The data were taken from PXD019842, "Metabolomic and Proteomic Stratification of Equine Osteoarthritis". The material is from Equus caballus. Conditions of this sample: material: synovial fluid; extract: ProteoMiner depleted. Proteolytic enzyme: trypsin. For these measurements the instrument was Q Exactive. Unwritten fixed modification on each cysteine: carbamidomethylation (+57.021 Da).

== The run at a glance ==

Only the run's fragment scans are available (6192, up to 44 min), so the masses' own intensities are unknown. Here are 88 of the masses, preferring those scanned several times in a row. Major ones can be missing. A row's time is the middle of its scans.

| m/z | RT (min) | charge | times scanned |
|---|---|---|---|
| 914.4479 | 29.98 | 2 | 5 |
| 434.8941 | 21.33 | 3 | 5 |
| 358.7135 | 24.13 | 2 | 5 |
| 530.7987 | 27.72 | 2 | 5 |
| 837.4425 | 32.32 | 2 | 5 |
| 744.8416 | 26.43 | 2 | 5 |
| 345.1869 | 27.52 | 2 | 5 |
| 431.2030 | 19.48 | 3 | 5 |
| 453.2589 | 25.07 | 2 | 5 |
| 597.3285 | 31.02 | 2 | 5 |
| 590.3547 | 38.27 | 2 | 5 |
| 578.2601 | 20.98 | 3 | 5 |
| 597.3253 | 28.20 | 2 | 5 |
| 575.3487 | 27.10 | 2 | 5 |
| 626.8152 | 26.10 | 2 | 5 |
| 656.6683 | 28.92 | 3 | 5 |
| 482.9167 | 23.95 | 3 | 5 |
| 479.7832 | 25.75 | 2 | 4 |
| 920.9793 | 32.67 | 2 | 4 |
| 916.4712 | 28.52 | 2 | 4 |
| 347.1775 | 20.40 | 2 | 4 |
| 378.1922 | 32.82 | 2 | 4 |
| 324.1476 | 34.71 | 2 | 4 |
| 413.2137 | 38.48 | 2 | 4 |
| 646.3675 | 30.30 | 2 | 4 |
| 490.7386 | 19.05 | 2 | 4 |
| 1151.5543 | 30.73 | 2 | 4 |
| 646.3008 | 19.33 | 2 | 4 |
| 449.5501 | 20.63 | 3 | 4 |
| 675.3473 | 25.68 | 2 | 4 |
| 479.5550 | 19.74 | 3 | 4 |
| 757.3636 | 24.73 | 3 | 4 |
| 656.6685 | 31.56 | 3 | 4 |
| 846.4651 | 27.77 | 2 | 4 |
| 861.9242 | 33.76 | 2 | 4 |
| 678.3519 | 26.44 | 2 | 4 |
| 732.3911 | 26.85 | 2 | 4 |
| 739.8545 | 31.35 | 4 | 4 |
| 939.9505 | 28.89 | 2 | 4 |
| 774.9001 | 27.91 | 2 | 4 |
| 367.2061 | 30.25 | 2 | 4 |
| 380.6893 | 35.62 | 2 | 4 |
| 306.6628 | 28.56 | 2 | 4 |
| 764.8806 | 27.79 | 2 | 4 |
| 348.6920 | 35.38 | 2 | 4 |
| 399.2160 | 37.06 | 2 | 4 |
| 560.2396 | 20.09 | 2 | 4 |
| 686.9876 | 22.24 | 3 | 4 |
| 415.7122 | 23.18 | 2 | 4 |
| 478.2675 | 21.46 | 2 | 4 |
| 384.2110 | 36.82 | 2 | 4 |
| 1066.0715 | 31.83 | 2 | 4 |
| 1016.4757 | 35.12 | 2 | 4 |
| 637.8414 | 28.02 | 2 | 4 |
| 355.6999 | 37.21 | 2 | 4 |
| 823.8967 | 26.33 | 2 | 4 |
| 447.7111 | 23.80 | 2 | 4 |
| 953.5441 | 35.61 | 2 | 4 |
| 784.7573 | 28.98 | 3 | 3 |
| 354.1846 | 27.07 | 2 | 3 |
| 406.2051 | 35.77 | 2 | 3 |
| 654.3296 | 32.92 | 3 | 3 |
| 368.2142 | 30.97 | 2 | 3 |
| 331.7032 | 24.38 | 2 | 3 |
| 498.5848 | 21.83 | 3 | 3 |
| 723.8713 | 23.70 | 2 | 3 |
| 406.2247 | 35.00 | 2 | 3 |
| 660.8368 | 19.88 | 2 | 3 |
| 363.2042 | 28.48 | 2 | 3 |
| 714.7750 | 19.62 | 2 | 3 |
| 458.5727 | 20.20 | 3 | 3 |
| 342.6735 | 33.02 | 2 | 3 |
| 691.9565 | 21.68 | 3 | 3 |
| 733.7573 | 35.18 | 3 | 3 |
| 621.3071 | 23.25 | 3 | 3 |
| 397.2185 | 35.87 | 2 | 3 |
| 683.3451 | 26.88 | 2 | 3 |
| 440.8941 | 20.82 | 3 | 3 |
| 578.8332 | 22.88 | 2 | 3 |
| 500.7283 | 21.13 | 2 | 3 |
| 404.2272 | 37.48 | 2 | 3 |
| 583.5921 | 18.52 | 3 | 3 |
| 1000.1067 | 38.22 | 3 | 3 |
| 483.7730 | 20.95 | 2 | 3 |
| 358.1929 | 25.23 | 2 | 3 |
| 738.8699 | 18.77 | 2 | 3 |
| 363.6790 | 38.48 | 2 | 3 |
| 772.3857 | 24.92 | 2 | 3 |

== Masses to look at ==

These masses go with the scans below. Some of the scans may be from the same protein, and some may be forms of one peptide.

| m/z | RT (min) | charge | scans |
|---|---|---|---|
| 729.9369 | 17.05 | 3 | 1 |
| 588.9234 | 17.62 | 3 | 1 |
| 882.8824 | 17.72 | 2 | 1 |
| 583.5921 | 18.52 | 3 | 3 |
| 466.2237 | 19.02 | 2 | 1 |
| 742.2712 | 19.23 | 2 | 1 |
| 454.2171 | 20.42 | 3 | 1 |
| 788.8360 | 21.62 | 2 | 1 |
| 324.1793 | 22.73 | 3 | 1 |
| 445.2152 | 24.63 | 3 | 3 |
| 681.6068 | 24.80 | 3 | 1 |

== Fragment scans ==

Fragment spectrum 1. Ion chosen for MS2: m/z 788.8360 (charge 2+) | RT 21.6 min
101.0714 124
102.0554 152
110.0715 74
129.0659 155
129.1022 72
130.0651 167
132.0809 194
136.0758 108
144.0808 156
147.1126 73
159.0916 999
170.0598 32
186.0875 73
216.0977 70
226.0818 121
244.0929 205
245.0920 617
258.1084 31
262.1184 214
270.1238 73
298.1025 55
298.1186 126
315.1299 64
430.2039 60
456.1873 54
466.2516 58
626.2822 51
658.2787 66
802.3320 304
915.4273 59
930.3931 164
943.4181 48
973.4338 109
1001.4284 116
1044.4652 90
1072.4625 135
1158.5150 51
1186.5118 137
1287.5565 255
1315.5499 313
Candidate: GAEDSRADQAANEWG
Chance of being right: 99%
Fragment matches: 159.09: Imm-W, 1315.55: b13, 802.33: b8, 1287.56: a13, 262.12: y2, 244.09: int. DQ, 930.39: b9, 129.07: b2, 102.06: Imm-E, 1186.51: b12, 1072.46: b11, 101.07: a2, 1001.43: b10, 973.43: a10, 1044.47: a11, 186.09: int. AN, 216.10: int. DQ-CO, 658.28: b13++, 315.13: int. ADQ, 430.20: int. DSRA, 1158.52: a12, 258.11: b3

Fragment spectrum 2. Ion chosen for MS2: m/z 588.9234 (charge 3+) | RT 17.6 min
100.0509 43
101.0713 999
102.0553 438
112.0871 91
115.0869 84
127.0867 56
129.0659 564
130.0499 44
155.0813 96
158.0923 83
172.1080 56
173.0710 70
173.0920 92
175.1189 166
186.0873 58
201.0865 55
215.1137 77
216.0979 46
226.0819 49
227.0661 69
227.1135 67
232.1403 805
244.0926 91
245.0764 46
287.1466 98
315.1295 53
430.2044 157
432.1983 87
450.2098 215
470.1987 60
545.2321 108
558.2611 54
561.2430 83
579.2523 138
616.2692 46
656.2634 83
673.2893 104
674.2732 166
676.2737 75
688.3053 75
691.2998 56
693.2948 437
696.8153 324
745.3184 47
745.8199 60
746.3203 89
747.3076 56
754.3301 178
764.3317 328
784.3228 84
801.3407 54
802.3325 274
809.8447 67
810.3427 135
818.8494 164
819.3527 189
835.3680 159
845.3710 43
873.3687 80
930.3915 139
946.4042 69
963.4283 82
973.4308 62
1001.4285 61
Relative to scan 1, the neutral mass is about 188.09 Da heavier. Shared peaks include scan 1's b2, b8, b9 and b10. Moved by the same mass: scan 1's y2 to 450.21 (y3 here).
Candidate: GAEDSRADQAANEW[Dioxidation]GR
Chance of being right: 90%
Fragment matches: 101.07: a2, 232.14: y2, 129.07: b2, 102.06: Imm-E, 693.29: y5, 764.33: y6, 696.82: y12++, 802.33: b8, 450.21: y3, 819.35: y14++ isotope, 754.33: y13++, 175.12: y1, 818.85: y14++, 835.37: y7, 430.20: int. DSRA, 930.39: b9, 579.25: y4, 810.34: y14-NH3++, 173.09: int. AE-CO, 112.09: Imm-R-NH3, 244.09: int. DQ, 746.32: y6-H2O, 432.20: y3-H2O, 784.32: b8-H2O, 561.24: y4-H2O, 158.09: y1-NH3, 963.43: y8, 215.11: y2-NH3, 688.31: y12-NH3++, 676.27: y5-NH3, 946.40: y8-NH3, 227.07: int. ED-H2O, 809.84: y14-H2O++, 973.43: a10, 1001.43: b10, 745.82: y13-NH3++, 186.09: int. AN, 747.31: y6-NH3, 201.09: int. AE, 315.13: int. ADQ, 745.32: y13-H2O++, 616.27: b6, 245.08: int. ED, 216.10: int. DQ-CO, 845.37: y15-H2O++

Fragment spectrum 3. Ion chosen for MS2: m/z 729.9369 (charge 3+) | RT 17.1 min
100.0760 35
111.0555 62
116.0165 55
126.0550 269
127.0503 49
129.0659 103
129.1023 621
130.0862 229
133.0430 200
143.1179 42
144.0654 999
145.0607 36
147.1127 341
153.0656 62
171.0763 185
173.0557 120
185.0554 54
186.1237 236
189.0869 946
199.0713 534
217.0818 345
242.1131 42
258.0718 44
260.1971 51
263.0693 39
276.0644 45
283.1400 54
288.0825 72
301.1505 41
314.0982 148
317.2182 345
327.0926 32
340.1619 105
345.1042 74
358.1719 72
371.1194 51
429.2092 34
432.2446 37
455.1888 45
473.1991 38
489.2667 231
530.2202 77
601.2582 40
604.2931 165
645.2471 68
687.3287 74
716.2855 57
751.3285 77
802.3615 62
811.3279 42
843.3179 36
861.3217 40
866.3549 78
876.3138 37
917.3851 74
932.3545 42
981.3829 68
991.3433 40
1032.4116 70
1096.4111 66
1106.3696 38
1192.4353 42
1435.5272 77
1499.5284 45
Candidate: DTDGDGKGDACDDDM[Oxidation]DGDGIK
Chance of being right: 99%
Fragment matches: 189.09: a2, 129.10: y1-H2O, 199.07: b2-H2O, 217.08: b2, 317.22: y3, 147.11: y1, 186.12: int. GK, 489.27: y5, 130.09: y1-NH3, 133.04: Imm-C(cam), 604.29: y6, 314.10: b3-H2O, 173.06: int. DG, 866.35: y8, 1435.53: y14-CH4SO, 751.33: y7, 345.10: int. DGDG, 687.33: y7-CH4SO, 917.39: y9-CH4SO, 288.08: int. DGD, 358.17: int. GDGK, 1032.41: y10-CH4SO, 981.38: y9, 1096.41: y10, 802.36: y8-CH4SO, 260.20: y2, 371.12: b4-H2O, 1499.53: y14, 276.06: int. CD, 932.35: b10, 1192.44: y11-CH4SO, 301.15: int. DGK, 861.32: b9, 263.07: int. DM[Oxidation], 432.24: y4, 145.06: int. DG-CO, 843.32: b9-H2O

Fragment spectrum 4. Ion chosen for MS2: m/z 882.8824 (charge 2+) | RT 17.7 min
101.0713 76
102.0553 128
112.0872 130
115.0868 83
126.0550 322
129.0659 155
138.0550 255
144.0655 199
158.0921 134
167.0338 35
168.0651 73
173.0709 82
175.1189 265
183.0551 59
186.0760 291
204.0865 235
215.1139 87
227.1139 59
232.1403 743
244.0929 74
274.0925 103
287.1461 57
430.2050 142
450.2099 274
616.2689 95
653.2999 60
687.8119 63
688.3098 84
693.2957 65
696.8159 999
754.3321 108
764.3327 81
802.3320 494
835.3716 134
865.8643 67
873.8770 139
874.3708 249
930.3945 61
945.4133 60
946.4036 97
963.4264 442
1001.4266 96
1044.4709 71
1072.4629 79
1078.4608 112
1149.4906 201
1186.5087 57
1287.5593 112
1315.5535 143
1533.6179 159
The same neutral mass as scan 2, in a different charge state and at about the same time. Recurring here: that scan's y2, y3, y5, y6, y7, y8, y12++ and y13++.
Candidate: GAEDSRADQAANEW[Dioxidation]GR
Chance of being right: 90%
Fragment matches: 696.82: y12++, 232.14: y2, 802.33: b8, 963.43: y8, 450.21: y3, 175.12: y1, 874.37: parent-NH3++, 1149.49: y10, 1533.62: b14, 129.07: b2, 1315.55: b13, 430.21: int. DSRA, 873.88: parent-H2O++, 158.09: y1-NH3, 835.37: y7, 112.09: Imm-R-NH3, 102.06: Imm-E, 1078.46: y9, 1287.56: a13, 754.33: y13++, 946.40: y8-NH3, 1001.43: b10, 616.27: b6, 215.11: y2-NH3, 688.31: y12-NH3++, 764.33: y6, 1072.46: b11, 101.07: a2, 244.09: int. DQ, 1044.47: a11, 693.30: y5, 687.81: y12-H2O++, 930.39: b9, 653.30: y11++, 945.41: y8-H2O, 1186.51: b12

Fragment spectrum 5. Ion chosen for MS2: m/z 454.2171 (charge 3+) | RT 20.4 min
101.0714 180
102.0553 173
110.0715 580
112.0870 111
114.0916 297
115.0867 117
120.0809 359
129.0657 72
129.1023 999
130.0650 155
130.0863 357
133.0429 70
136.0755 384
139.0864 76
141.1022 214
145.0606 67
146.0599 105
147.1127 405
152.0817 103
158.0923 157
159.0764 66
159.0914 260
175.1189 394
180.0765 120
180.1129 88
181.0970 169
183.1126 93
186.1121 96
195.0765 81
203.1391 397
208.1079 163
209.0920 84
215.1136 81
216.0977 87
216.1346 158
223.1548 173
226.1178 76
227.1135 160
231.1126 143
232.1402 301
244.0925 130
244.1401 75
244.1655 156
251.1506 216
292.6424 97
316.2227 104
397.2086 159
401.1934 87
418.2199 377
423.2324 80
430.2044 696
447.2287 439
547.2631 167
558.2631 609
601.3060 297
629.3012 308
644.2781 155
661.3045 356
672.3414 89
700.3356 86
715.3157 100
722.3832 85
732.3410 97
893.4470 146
Candidate: SRADQAANEWGR
Chance of being right: 99%
Fragment matches: 430.20: b4, 558.26: b5, 175.12: y1, 418.22: y3, 661.30: y5, 629.30: b6, 232.14: y2, 601.31: a6, 159.09: Imm-W, 101.07: Imm-Q, 102.06: Imm-E, 547.26: y4, 227.11: b2-NH3, 158.09: b3++, 644.28: y5-NH3, 112.09: Imm-R-NH3, 715.32: y6-NH3, 732.34: y6, 672.34: a7, 401.19: y3-NH3, 700.34: b7, 215.11: y2-NH3, 244.14: b2

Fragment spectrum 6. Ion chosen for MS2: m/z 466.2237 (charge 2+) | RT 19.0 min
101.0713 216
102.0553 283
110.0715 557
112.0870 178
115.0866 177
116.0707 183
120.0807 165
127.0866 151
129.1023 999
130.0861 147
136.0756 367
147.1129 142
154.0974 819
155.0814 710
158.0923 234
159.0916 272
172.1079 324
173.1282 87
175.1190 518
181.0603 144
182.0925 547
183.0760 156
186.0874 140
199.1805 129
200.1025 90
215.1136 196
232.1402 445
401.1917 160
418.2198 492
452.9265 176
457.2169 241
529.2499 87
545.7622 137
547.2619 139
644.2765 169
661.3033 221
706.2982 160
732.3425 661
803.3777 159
Compared with scan 5, this peptide measures about 429.20 Da lighter. Shared peaks include that scan's y1, y2, y3, y4, y5 and y6. Moved by the same mass: that scan's b6 to 200.10 (b2 here).
Candidate: QAANEWGR
Chance of being right: 99%
Fragment matches: 732.34: y6, 182.09: b2-H2O, 175.12: y1, 418.22: y3, 232.14: y2, 172.11: a2, 102.06: Imm-E, 159.09: Imm-W, 457.22: parent-H2O++, 158.09: y1-NH3, 661.30: y5, 101.07: a1, 215.11: y2-NH3, 112.09: Imm-R-NH3, 644.28: y5-NH3, 401.19: y3-NH3, 803.38: y7, 183.08: b2-NH3, 186.09: int. AN, 547.26: y4, 200.10: b2, 529.25: y4-H2O

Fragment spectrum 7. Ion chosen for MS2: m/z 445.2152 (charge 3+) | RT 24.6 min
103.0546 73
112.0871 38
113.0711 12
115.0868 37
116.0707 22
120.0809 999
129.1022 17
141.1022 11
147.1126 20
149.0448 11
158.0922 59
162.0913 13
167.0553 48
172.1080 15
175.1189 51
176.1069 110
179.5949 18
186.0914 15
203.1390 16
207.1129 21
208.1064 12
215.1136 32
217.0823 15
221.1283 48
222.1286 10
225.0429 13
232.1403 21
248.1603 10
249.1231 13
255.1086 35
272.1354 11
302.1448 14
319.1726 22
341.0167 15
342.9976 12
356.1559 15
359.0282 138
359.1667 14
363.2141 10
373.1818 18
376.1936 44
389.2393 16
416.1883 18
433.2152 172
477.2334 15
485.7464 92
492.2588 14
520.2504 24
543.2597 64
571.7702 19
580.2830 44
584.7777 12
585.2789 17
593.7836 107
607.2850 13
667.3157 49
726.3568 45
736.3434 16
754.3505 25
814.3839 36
Candidate: FTDRFSFGGSGR
Chance of being right: 99%
Fragment matches: 120.08: Imm-F, 433.22: y5, 593.78: y11++, 485.75: y9++, 543.26: y10++, 158.09: y1-NH3, 175.12: y1, 667.32: b5, 221.13: a2, 726.36: a6, 580.28: y6, 376.19: y4, 112.09: Imm-R-NH3, 814.38: y8, 215.11: y2-NH3, 754.35: b6, 520.25: b4, 319.17: y3, 232.14: y2, 373.18: int. TDR, 179.59: y4-H2O++, 416.19: y5-NH3, 585.28: y11-H2O++ isotope, 736.34: b6-H2O, 477.23: y9-NH3++, 217.08: int. TD, 492.26: a4, 302.14: y3-NH3, 359.17: y4-NH3, 249.12: b2, 584.78: y11-H2O++, 208.11: y5-H2O++, 272.14: int. DR

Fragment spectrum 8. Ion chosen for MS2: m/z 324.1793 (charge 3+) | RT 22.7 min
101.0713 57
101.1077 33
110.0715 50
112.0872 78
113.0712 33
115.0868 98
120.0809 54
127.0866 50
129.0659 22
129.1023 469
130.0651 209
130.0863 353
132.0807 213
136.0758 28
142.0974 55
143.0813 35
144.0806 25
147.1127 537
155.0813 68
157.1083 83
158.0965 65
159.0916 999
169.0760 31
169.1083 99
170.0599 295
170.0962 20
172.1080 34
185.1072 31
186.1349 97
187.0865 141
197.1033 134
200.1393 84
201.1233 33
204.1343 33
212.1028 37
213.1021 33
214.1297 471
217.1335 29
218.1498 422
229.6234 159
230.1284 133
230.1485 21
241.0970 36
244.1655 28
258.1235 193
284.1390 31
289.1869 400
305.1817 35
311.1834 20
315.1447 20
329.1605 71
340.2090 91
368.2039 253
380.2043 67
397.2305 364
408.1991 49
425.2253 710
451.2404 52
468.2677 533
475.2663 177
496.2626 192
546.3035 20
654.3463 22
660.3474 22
Candidate: RGPGGAWAAK
Chance of being right: 99%
Fragment matches: 159.09: Imm-W, 425.23: b5, 147.11: y1, 468.27: a6, 214.13: b2, 129.10: y1-H2O, 218.15: y2, 289.19: y3, 397.23: a5, 130.09: y1-NH3, 368.20: b4, 258.12: int. AW, 496.26: b6, 475.27: y4, 229.62: y4-NH3++, 197.10: b2-NH3, 230.13: int. AW-CO, 115.09: int. AA-CO, 186.13: a2, 340.21: a4, 200.14: y2-H2O, 112.09: Imm-R-NH3, 329.16: int. AWA, 155.08: int. GP, 101.07: int. GA-CO, 127.09: int. GP-CO, 408.20: b5-NH3, 212.10: int. GPG, 143.08: int. AA, 201.12: y2-NH3, 101.11: Imm-K, 129.07: int. GA, 660.35: y7, 546.30: y5, 315.14: int. GAW, 311.18: b3

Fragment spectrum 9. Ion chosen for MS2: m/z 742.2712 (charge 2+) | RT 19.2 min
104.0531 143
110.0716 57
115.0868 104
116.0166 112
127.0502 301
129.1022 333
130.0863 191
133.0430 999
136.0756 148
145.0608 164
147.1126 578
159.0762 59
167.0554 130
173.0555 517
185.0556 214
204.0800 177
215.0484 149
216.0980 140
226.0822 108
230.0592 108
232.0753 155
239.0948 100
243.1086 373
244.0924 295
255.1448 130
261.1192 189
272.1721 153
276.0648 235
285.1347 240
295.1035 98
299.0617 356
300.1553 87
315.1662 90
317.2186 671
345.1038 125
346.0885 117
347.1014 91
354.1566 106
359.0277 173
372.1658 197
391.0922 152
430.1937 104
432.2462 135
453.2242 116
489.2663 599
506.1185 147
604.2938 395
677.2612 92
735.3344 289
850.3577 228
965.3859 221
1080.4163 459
Compared with scan 3, this peptide measures about 704.26 Da lighter. The peaks in common include scan 3's y1, y3, y4, y5 and y6.
Candidate: GDACDDDMDGDGIK
Chance of being right: 99%
Fragment matches: 133.04: Imm-C(cam), 317.22: y3, 489.27: y5, 147.11: y1, 173.06: b2, 1080.42: y10, 604.29: y6, 129.10: y1-H2O, 244.09: b3, 735.33: y7, 276.06: int. CD, 850.36: y8, 965.39: y9, 130.09: y1-NH3, 204.08: int. AC-CO, 145.06: a2, 232.08: int. AC, 391.09: int. CDD, 506.12: int. CDDD, 104.05: Imm-M, 216.10: a3, 432.25: y4, 345.10: int. DGDG, 346.09: int. DDD, 226.08: b3-H2O, 347.10: int. DAC

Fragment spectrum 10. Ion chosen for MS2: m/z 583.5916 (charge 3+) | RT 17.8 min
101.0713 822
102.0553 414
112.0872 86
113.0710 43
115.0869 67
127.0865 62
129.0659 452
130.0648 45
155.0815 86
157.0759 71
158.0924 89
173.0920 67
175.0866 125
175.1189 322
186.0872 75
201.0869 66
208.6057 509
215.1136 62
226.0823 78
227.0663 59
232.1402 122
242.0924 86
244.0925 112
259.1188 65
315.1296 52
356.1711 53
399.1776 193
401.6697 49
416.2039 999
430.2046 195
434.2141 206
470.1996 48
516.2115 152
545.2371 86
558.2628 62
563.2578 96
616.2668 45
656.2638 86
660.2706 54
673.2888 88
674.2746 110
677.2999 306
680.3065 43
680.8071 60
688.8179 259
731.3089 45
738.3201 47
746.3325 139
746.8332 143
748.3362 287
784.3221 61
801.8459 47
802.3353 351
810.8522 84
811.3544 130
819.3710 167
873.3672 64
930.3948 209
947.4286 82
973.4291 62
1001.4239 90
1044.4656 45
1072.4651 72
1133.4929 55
Relative to scan 2, the neutral mass is about 16.00 Da lighter. Recurring here: scan 2's b2, b6, b8, b9, b10, y1 and y2. Moved by the same mass: scan 2's y3 to 434.21, y4 to 563.26, y5 to 677.30, y6 to 748.34, y7 to 819.37.
Candidate: GAEDSRADQAANEW[Oxidation]GR
Chance of being right: 90%
Fragment matches: 416.20: y3-H2O, 101.07: a2, 129.07: b2, 102.06: Imm-E, 802.34: b8, 175.12: y1, 677.30: y5, 748.34: y6, 688.82: y12++, 930.39: b9, 434.21: y3, 430.20: int. DSRA, 819.37: y7, 746.83: y13++ isotope, 746.33: y13++, 811.35: y14++ isotope, 232.14: y2, 244.09: int. DQ, 563.26: y4, 1001.42: b10, 158.09: y1-NH3, 112.09: Imm-R-NH3, 810.85: y14++, 947.43: y8, 186.09: int. AN, 1072.47: b11, 173.09: int. AE-CO, 201.09: int. AE, 973.43: a10, 215.11: y2-NH3, 784.32: b8-H2O, 680.81: y12-NH3++ isotope, 1133.49: y10, 660.27: y5-NH3, 315.13: int. ADQ, 401.67: b8++, 801.85: y14-H2O++, 1044.47: a11, 731.31: y6-NH3, 616.27: b6, 680.31: y12-NH3++

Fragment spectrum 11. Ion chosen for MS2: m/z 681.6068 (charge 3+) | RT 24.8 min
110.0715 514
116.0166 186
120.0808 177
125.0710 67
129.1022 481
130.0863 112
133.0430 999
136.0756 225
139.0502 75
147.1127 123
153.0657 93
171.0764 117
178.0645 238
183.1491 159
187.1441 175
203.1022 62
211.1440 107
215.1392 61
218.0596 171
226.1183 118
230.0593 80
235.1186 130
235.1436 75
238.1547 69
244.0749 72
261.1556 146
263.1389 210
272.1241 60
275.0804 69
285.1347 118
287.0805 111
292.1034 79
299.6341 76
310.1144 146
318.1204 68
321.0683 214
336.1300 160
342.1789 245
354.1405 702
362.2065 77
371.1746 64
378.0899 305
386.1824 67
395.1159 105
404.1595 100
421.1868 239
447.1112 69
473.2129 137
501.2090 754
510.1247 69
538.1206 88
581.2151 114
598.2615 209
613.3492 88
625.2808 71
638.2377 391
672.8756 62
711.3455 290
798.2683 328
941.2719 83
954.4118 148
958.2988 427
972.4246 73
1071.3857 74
Candidate: DTHFPICTLCCGCCNK
Chance of being right: 99%
Fragment matches: 133.04: Imm-C(cam), 501.21: b4, 354.14: b3, 110.07: Imm-H, 129.10: y1-H2O, 958.30: y7, 638.24: y5, 798.27: y6, 378.09: int. CCG, 711.35: b6, 421.19: y3, 321.07: int. CC, 598.26: b5, 120.08: Imm-F, 187.14: int. TL-CO, 218.06: int. CG, 336.13: b3-H2O, 183.15: int. PI-CO, 954.41: b8-H2O, 261.16: y2, 473.21: a4, 147.11: y1, 285.13: int. HF, 581.22: y4, 130.09: y1-NH3, 211.14: int. PI, 404.16: y3-NH3, 538.12: int. CCGC, 941.27: y7-NH3, 299.63: b5++, 1071.39: y8, 972.42: b8, 275.08: int. CN, 386.18: int. THF, 371.17: int. PIC, 215.14: int. TL

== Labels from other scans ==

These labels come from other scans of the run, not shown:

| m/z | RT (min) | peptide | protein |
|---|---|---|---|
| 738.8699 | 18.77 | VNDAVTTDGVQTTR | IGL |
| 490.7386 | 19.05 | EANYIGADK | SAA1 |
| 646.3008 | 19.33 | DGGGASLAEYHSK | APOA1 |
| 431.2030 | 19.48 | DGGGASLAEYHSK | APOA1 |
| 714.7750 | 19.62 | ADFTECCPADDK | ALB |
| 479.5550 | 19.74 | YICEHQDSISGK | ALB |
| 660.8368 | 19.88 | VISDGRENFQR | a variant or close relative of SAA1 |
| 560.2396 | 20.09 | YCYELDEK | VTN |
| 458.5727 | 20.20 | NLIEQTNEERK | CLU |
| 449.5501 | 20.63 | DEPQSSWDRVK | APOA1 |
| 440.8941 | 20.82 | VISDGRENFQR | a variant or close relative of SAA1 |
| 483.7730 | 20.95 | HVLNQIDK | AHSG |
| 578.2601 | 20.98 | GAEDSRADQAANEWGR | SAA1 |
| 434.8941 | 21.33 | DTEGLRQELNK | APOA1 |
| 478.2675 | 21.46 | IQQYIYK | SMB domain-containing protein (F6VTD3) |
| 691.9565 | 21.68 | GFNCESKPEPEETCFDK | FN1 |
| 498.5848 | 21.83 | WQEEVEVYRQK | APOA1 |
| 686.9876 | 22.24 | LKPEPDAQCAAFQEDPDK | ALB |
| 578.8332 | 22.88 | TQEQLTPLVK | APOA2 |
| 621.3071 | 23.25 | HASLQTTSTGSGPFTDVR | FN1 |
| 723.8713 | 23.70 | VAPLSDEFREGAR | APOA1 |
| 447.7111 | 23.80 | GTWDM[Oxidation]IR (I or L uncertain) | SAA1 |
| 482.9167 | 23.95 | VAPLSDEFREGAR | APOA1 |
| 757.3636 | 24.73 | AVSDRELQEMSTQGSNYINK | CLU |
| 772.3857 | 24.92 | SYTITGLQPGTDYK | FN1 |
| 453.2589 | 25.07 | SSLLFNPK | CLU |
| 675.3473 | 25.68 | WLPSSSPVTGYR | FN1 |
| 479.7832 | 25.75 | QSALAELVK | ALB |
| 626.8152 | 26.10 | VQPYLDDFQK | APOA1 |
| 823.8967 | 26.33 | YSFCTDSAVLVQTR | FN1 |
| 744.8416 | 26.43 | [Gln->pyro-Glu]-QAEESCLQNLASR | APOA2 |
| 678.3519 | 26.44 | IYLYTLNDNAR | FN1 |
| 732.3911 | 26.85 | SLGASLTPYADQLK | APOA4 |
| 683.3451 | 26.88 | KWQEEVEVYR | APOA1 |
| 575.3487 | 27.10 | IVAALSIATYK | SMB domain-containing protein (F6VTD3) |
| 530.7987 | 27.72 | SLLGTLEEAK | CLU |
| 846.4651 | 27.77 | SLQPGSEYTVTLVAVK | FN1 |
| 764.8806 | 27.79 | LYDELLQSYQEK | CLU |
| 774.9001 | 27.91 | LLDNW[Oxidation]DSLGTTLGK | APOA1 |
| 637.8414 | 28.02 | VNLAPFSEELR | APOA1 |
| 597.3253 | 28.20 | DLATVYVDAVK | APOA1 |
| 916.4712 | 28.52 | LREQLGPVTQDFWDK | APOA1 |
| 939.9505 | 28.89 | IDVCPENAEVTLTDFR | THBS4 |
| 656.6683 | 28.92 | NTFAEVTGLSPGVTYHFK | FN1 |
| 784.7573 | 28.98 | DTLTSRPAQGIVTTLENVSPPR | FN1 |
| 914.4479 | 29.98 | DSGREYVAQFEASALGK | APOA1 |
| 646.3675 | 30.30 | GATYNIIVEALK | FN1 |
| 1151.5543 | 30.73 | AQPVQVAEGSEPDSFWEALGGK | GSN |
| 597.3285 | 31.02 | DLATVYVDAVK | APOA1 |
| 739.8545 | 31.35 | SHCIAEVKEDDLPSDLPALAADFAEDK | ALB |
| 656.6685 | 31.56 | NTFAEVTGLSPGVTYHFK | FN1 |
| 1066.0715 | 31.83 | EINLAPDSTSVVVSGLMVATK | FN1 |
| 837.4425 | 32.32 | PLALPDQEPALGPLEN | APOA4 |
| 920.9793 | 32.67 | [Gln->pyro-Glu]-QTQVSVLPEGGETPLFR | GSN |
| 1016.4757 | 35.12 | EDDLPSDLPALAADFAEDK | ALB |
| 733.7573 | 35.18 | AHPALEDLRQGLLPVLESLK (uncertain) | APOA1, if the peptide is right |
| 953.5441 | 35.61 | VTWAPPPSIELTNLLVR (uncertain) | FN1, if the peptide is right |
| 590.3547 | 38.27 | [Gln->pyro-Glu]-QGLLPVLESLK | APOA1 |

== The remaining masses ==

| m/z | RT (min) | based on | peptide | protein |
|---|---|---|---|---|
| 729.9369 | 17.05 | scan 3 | DTDGDGKGDACDDDM[Oxidation]DGDGIK | THBS4 |
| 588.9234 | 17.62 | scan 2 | GAEDSRADQAANEW[Dioxidation]GR | SAA1 |
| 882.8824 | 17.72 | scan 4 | GAEDSRADQAANEW[Dioxidation]GR | SAA1 |
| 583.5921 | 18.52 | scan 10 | GAEDSRADQAANEW[Oxidation]GR | SAA1 |
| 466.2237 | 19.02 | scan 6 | QAANEWGR | SAA1 |
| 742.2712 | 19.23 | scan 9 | GDACDDDMDGDGIK | THBS4 |
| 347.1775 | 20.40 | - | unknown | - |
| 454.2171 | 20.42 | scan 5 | SRADQAANEWGR | SAA1 |
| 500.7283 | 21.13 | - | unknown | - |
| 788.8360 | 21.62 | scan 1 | GAEDSRADQAANEWG | SAA1 |
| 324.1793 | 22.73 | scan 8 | RGPGGAWAAK | SAA1 |
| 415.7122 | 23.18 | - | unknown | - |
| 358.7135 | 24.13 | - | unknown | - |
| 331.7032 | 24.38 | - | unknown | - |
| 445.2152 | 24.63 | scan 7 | FTDRFSFGGSGR | SAA1 |
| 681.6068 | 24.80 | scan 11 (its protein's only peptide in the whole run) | DTHFPICTLCCGCCNK | Hepcidin antimicrobial peptide (A0A3Q2H0R5) (rests on one peptide) |
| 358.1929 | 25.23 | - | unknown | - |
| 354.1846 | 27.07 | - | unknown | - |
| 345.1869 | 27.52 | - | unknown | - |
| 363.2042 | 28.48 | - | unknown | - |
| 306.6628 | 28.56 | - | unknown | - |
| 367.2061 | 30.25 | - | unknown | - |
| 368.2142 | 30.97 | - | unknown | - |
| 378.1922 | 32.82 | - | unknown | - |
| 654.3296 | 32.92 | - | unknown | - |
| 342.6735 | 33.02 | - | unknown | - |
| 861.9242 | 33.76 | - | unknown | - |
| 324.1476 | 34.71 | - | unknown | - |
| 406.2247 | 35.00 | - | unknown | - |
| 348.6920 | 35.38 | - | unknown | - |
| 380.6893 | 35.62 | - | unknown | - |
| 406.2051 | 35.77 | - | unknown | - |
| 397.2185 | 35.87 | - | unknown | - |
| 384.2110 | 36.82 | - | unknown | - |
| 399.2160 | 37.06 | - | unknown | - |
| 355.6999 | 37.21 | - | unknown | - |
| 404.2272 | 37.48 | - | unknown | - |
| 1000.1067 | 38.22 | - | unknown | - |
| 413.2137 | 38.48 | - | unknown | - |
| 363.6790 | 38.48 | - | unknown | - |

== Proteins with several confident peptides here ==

- Scans 1, 2, 4, 5, 6, 7, 8 and 10: 6 peptides of Serum amyloid A protein (SAA1, P19857). These scans cover residues 45-54 and 66-93 of its 110 residues.
- Scans 3 and 9: 2 peptides of Thrombospondin-4 (THBS4, F7E0P3). These scans cover residues 556-576 of its 961 residues.